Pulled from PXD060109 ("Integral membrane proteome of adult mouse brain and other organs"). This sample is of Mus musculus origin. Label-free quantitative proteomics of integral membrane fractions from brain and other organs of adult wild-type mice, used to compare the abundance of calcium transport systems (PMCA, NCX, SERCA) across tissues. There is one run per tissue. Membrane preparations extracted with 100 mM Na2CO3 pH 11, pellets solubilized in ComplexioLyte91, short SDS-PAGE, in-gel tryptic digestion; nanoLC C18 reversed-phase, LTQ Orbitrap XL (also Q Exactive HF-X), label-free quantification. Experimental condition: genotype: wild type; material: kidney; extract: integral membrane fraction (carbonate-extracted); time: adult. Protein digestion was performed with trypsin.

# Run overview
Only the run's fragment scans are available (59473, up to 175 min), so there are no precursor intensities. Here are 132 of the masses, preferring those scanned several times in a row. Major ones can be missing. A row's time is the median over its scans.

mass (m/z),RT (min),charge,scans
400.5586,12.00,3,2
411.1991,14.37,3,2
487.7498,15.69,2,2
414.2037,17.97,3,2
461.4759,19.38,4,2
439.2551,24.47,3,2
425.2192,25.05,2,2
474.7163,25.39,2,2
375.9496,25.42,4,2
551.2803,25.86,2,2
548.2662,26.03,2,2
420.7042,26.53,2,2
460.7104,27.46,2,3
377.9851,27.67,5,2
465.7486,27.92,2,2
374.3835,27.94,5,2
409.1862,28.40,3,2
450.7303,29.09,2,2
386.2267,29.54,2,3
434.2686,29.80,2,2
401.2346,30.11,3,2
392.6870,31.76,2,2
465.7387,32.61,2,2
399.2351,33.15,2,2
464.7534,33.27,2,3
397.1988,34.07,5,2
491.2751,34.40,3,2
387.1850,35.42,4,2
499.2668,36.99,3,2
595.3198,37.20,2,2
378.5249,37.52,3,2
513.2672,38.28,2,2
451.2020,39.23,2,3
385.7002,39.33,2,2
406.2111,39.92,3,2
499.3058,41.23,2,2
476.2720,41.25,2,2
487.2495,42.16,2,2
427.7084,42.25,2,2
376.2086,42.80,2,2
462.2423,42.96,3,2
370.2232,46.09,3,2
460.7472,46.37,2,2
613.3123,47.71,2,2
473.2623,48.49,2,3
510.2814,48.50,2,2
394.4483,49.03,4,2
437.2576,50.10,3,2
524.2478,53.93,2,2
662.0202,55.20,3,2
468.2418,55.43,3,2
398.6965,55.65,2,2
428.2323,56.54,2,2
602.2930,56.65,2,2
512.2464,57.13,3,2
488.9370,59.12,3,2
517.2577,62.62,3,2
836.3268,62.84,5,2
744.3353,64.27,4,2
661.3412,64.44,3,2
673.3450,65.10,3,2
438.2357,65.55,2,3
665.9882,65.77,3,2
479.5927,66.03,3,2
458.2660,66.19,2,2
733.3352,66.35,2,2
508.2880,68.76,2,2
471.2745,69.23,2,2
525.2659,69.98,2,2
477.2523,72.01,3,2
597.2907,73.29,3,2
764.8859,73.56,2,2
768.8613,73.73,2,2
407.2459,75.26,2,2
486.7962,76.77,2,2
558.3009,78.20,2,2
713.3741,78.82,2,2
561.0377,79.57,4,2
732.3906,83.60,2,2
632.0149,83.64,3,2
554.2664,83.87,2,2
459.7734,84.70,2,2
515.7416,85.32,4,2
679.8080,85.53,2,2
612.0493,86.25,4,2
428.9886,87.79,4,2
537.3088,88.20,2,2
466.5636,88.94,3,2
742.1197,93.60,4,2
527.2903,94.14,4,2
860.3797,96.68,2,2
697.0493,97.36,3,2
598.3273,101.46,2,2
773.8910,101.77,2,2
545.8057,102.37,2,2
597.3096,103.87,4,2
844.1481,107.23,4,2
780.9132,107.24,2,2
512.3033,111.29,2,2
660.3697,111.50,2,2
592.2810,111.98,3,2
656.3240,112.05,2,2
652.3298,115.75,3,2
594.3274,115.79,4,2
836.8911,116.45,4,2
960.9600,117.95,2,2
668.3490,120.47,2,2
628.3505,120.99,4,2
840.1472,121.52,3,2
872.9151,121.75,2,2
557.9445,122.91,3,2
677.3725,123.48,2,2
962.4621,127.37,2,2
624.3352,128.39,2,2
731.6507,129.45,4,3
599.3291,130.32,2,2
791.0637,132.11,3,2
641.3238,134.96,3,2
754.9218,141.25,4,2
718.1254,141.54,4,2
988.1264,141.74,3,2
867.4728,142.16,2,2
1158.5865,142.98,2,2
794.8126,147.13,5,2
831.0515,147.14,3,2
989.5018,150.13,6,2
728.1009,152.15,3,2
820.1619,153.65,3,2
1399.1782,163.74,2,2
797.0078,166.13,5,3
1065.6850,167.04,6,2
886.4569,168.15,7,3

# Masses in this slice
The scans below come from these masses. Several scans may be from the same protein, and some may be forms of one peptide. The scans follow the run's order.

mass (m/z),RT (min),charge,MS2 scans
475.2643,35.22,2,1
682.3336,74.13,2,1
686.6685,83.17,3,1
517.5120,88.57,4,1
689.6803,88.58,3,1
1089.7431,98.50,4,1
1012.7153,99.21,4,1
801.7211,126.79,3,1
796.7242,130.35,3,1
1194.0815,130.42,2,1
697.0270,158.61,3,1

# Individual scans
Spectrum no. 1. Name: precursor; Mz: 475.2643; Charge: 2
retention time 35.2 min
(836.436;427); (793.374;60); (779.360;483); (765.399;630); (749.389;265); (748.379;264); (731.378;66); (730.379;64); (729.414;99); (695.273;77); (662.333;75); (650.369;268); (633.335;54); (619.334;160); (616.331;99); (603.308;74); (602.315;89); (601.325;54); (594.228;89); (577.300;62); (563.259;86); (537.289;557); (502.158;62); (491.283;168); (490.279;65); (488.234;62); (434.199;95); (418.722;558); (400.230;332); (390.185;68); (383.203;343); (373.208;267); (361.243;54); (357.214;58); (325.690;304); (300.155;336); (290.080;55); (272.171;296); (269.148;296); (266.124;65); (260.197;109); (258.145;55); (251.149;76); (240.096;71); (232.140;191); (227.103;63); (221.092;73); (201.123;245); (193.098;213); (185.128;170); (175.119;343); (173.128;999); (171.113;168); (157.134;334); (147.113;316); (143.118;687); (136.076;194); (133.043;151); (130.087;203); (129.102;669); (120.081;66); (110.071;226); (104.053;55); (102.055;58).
Peptide: IADLHQPR 99%
Protein: Cubilin (Cubn, Q9JLB4)
Fragment matches: 110.071 imm(H); 157.134 a2; 175.119 y1; 185.128 b2; 251.149 LH internal; 266.124 HQ internal; 269.148 y4++; 272.171 y2; 300.155 b3; 325.690 y5++; 383.203 y6++; 400.230 y3; 418.722 y7++; 537.289 y4; 650.369 y5; 748.379 y6-NH3; 765.399 y6; 836.436 y7

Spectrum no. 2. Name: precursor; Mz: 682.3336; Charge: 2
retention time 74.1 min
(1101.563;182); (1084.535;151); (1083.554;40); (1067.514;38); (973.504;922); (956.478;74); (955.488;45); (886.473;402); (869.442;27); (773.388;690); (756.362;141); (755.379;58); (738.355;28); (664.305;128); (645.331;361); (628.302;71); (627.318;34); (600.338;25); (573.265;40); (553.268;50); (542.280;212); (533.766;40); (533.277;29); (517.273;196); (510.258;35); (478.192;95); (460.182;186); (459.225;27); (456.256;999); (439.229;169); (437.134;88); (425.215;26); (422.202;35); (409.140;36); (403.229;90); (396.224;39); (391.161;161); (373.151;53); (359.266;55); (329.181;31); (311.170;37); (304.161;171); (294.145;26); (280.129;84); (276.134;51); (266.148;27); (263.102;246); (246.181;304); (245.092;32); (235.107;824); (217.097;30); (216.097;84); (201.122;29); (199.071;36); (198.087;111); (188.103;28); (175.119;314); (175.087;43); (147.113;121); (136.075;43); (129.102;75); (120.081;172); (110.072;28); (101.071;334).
Peptide: DFQSLQQNVER 99%
Protein: Cubilin (Cubn, Q9JLB4)
Fragment matches: 101.071 imm(Q); 120.081 imm(F); 175.119 y1; 188.103 QS-CO internal; 198.087 QS-H2O internal; 201.122 SL internal; 216.097 QS internal; 235.107 a2; 245.092 b2-H2O; 263.102 b2; 276.134 FQ internal; 304.161 y2; 311.170 QSL-H2O internal; 329.181 QSL internal; 373.151 b3-H2O; 391.161 b3; 403.229 y3; 460.182 b4-H2O; 478.192 b4; 517.273 y4; 542.280 y9-H2O++; 573.265 b5-H2O; 627.318 y5-H2O; 628.302 y5-NH3; 645.331 y5; 755.379 y6-H2O; 756.362 y6-NH3; 773.388 y6; 869.442 y7-NH3; 886.473 y7; 955.488 y8-H2O; 956.478 y8-NH3; 973.504 y8; 1083.554 y9-H2O; 1084.535 y9-NH3; 1101.563 y9

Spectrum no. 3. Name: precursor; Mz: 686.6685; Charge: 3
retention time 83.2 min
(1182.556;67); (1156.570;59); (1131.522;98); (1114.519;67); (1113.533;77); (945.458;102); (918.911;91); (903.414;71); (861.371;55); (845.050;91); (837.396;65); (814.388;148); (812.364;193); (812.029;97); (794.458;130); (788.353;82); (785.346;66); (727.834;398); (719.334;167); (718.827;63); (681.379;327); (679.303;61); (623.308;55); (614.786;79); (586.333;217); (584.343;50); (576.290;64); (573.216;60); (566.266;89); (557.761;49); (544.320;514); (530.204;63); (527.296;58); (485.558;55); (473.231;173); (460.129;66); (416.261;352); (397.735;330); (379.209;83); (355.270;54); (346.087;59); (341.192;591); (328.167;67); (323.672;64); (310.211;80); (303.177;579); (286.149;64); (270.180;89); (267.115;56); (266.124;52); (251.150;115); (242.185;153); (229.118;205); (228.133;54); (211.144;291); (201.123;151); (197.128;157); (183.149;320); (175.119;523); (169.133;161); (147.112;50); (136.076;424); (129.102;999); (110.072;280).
Peptide: IKLNDDDLGEC[Trioxidation]LHQIQR 90%
Protein: Cubilin (Cubn, Q9JLB4)
Fragment matches: 110.072 imm(H); 169.133 b3-H2O++; 175.119 y1; 201.123 DL-CO internal; 228.133 LN internal; 229.118 DL internal; 242.185 b2; 251.150 LH internal; 266.124 HQ internal; 286.149 y2-NH3; 303.177 y2; 341.192 y5++; 346.087 DDD internal; 355.270 b3; 379.209 LHQ internal; 397.735 y6++; 416.261 y3; 460.129 NDDD internal; 473.231 y7++; 527.296 y4-NH3; 530.204 C[Trioxidation]LHQ internal; 544.320 y4; 566.266 y9++; 584.343 b5; 681.379 y5; 794.458 y6; 814.388 b7; 945.458 y7; 1113.533 b10; 1131.522 y9

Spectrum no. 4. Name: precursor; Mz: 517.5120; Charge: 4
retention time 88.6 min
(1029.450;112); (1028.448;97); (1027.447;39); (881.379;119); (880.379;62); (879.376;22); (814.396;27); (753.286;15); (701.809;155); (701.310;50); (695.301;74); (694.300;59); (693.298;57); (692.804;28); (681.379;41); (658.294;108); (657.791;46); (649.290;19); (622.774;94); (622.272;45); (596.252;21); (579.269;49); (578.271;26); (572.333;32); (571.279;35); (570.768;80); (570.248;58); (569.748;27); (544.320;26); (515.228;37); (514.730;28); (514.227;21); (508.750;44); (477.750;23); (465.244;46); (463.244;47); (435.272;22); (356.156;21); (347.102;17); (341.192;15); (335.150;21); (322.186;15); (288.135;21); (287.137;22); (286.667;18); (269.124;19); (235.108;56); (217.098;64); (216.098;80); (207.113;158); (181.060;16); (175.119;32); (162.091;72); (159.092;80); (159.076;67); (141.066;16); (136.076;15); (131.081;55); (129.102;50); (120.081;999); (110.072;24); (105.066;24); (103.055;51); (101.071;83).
Relative to scan 3, the neutral mass is about 9.04 Da heavier. Recurring here: that scan's b7, y1, y4, y5 and y5++. Shifted by that mass, divided by the ion's charge: scan 3's y7++ to 477.750.
Peptide: IKLNDDDLGEC[Carbamidomethyl]LHQIQR 90%
Protein: Cubilin (Cubn, Q9JLB4)
Fragment matches: 101.071 imm(Q); 110.072 imm(H); 175.119 y1; 341.192 y5++; 477.750 y7++; 544.320 y4; 681.379 y5; 814.396 b7
Probably mixed in: FSASQFWDDC[Carbamidomethyl]RK, 3+, precursor 516.23. Ions: 235.108 b2; 463.244 y3; 578.271 y4; 693.298 y5; 879.376 y6

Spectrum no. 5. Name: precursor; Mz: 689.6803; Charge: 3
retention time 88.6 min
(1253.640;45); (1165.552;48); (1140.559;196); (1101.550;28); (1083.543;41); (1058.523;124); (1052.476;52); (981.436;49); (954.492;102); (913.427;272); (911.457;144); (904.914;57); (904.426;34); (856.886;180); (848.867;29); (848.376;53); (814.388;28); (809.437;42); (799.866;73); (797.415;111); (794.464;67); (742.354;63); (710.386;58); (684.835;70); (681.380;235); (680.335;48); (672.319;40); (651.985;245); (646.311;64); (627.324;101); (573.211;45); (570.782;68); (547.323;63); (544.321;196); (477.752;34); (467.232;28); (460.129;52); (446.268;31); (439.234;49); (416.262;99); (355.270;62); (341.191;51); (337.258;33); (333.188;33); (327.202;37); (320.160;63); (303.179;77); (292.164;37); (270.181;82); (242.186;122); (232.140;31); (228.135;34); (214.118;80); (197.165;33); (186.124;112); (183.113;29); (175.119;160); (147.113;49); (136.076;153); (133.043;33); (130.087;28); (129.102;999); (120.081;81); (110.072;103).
The same neutral mass as scan 4, at another charge and at about the same time. The peaks in common include that scan's b7, y1, y4, y5, y5++ and y7++.
Peptide: IKLNDDDLGEC[Carbamidomethyl]LHQIQR 99%
Protein: Cubilin (Cubn, Q9JLB4)
Fragment matches: 110.072 imm(H); 133.043 imm(C(cam)); 175.119 y1; 228.135 LN internal; 242.186 b2; 303.179 y2; 337.258 b3-H2O; 341.191 y5++; 355.270 b3; 416.262 y3; 460.129 NDDD internal; 477.752 y7++; 544.321 y4; 570.782 y9++; 627.324 y10++; 651.985 y16+++; 681.380 y5; 684.835 y11++; 742.354 y12++; 794.464 y6; 799.866 y13++; 814.388 b7; 848.376 y14-NH3++; 856.886 y14++; 904.426 y15-H2O++; 904.914 y15-NH3++; 913.427 y15++; 954.492 y7; 1083.543 y8; 1140.559 y9; 1253.640 y10

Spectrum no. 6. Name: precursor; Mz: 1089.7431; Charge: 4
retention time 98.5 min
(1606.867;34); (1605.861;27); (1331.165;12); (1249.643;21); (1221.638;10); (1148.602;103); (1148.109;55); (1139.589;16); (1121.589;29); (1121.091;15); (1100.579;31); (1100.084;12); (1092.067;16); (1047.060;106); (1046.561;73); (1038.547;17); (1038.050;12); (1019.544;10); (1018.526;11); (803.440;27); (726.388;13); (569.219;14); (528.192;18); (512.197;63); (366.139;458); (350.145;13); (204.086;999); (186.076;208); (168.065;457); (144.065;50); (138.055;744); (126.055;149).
Peptide: no reliable match

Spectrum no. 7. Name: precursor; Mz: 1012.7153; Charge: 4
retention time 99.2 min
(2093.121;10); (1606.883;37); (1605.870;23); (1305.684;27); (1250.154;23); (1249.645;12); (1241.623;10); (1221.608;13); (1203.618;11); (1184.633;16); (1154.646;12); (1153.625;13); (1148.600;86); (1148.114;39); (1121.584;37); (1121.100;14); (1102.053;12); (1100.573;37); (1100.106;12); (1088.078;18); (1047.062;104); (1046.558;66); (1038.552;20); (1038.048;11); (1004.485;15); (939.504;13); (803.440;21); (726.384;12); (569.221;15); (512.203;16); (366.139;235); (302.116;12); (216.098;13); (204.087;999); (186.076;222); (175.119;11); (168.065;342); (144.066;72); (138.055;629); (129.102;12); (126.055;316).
Peptide: NTTGLPQNILSQVHQLNSK with an N-glycan of about 1956 Da, composition not settled 90%
Protein: Cubilin (Cubn, Q9JLB4)
Fragment matches: 129.102 y1-H2O; 138.055 HexNAc fragment; 144.066 HexNAc fragment; 168.065 HexNAc-2H2O; 186.076 HexNAc-H2O; 204.087 HexNAc; 216.098 b2; 366.139 HexHexNAc; 512.203 HexHexNAcFuc; 726.384 y6; 803.440 y14++; 939.504 b9; 1046.558 Y0++; 1047.062 Y0++ isotope; 1121.584 b11-H2O; 1148.114 Y1++; 1153.625 y10; 1249.645 b12-H2O; 1605.870 y14; 1606.883 y14 isotope

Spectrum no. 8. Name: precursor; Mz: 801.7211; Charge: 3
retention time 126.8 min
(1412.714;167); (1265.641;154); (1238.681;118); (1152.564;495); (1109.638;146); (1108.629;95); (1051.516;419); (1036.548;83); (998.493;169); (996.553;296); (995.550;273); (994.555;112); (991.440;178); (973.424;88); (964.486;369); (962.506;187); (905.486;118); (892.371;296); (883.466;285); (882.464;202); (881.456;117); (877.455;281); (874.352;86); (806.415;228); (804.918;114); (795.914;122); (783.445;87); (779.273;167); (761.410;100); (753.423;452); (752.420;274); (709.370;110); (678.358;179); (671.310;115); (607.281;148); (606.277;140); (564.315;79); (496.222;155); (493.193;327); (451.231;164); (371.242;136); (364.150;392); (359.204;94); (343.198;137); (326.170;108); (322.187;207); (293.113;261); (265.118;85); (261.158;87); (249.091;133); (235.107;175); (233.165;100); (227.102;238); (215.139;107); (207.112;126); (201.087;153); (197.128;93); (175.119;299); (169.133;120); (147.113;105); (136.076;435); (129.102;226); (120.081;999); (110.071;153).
Peptide: M[Oxidation]TTEEGNLVFLTSSAQNIEFR 99%
Protein: Cubilin (Cubn, Q9JLB4)
Fragment matches: 120.081 imm(F); 175.119 y1; 249.091 b2; 322.187 y2; 451.231 y3; 564.315 y4; 678.358 y5; 806.415 y6; 877.455 y7; 892.371 b8; 964.486 y8; 973.424 b9-H2O; 991.440 b9; 1051.516 y9; 1152.564 y10; 1265.641 y11; 1412.714 y12

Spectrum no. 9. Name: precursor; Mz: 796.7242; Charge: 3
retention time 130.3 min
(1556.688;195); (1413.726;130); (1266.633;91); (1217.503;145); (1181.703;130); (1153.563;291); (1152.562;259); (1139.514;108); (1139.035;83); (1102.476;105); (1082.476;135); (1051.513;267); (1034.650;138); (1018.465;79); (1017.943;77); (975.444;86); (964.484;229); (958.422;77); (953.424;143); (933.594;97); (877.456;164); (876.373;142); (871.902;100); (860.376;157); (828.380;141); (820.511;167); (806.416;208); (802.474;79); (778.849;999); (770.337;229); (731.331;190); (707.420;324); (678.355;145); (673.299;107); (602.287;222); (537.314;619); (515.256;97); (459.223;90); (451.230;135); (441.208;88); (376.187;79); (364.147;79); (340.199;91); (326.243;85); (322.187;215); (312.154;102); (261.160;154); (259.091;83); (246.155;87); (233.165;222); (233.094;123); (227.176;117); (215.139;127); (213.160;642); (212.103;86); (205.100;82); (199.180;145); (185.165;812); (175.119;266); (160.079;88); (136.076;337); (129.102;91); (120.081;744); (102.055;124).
Peptide: MTTEEGNLVFLTSSAQNIEFR selected as M+1 99%
Protein: Cubilin (Cubn, Q9JLB4)
Fragment matches: 102.055 imm(E); 120.081 imm(F); 175.119 y1; 205.100 a2; 233.094 b2; 322.187 y2; 451.230 y3; 678.355 y5; 806.416 y6; 876.373 b8; 877.456 y7; 958.422 b9-NH3; 964.484 y8; 975.444 b9; 1051.513 y9; 1152.562 y10; 1153.563 y10 isotope

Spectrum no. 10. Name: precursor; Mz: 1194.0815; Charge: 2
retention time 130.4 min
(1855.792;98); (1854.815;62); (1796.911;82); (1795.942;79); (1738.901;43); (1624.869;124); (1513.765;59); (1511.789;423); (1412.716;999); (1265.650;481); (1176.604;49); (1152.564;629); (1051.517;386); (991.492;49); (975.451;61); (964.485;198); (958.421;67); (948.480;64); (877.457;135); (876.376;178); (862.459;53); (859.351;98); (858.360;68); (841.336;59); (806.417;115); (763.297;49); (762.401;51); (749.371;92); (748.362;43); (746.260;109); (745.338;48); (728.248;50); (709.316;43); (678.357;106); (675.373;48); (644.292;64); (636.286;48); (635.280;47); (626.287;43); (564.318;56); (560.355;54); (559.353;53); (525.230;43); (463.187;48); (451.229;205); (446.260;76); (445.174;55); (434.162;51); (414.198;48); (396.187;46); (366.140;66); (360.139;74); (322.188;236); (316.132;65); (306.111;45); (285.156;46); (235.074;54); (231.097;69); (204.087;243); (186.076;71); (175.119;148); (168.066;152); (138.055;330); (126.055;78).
Against scan 8, the neutral mass is about 15.99 Da lighter. Shared peaks include that scan's y5, y6, y7, y8, y9, y10, y11 and y12. Shifted by that mass: scan 8's b8 to 876.376, b9 to 975.451.
Peptide: MTTEEGNLVFLTSSAQNIEFR 99%
Protein: Cubilin (Cubn, Q9JLB4)
Fragment matches: 175.119 y1; 231.097 TE internal; 285.156 GNL internal; 316.132 b3-H2O; 322.188 y2; 360.139 TEE internal; 414.198 EGNL internal; 445.174 b4-H2O; 451.229 y3; 463.187 b4; 564.318 y4; 678.357 y5; 746.260 b7-NH3; 763.297 b7; 806.417 y6; 858.360 b8-H2O; 859.351 b8-NH3; 876.376 b8; 877.457 y7; 958.421 b9-NH3; 964.485 y8; 975.451 b9; 1051.517 y9; 1152.564 y10; 1265.650 y11; 1412.716 y12; 1511.789 y13; 1624.869 y14; 1738.901 y15; 1795.942 y16

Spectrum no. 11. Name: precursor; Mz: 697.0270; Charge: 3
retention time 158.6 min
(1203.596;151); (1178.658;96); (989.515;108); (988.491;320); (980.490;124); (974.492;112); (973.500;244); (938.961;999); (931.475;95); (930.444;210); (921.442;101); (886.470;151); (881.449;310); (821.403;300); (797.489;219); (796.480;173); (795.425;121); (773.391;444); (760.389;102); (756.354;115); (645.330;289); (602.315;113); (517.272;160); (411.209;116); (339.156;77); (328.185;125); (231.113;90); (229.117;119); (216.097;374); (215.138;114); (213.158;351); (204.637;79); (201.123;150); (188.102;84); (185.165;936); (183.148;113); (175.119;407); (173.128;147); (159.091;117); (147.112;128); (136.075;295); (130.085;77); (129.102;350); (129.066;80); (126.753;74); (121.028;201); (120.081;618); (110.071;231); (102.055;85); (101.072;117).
Relative to scan 2, the neutral mass is about 725.41 Da heavier. Recurring here: scan 2's y1, y4, y5, y6, y7 and y8. Shifted by that mass: that scan's b2 to 988.491 (b8 here), b4 to 1203.596 (b10 here).
Peptide: LVDLERDFQSLQQNVER 99%
Protein: Cubilin (Cubn, Q9JLB4)
Fragment matches: 101.072 imm(Q); 102.055 imm(E); 120.081 imm(F); 173.128 SL-CO internal; 175.119 y1; 185.165 a2; 188.102 QS-CO internal; 201.123 SL internal; 213.158 b2; 216.097 QS internal; 229.117 DL internal; 328.185 b3; 517.272 y4; 602.315 b10++; 645.330 y5; 756.354 y6-NH3; 760.389 y12++; 773.391 y6; 881.449 y14++; 886.470 y7; 930.444 y15-NH3++; 938.961 y15++; 973.500 y8; 988.491 b8; 1203.596 b10

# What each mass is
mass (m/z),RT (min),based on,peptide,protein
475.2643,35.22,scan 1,IADLHQPR,Cubn
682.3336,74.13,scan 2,DFQSLQQNVER,Cubn
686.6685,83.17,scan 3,IKLNDDDLGEC[Trioxidation]LHQIQR,Cubn
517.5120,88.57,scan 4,IKLNDDDLGEC[Carbamidomethyl]LHQIQR,Cubn
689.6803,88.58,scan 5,IKLNDDDLGEC[Carbamidomethyl]LHQIQR,Cubn
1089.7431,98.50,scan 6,no label,-
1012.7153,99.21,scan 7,NTTGLPQNILSQVHQLNSK plus an N-glycan near 1956 Da; its composition is open,Cubn
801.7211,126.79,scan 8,M[Oxidation]TTEEGNLVFLTSSAQNIEFR,Cubn
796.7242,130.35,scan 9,MTTEEGNLVFLTSSAQNIEFR selected as M+1,Cubn
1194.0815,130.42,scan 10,MTTEEGNLVFLTSSAQNIEFR,Cubn
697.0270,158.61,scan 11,LVDLERDFQSLQQNVER,Cubn

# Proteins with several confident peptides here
- Scans 1, 2, 3, 4, 5, 7, 8, 9, 10 and 11: 6 peptides of Cubilin (Cubn, Q9JLB4). These scans cover residues 33-61, 68-84 and 95-130 of its 3623 residues.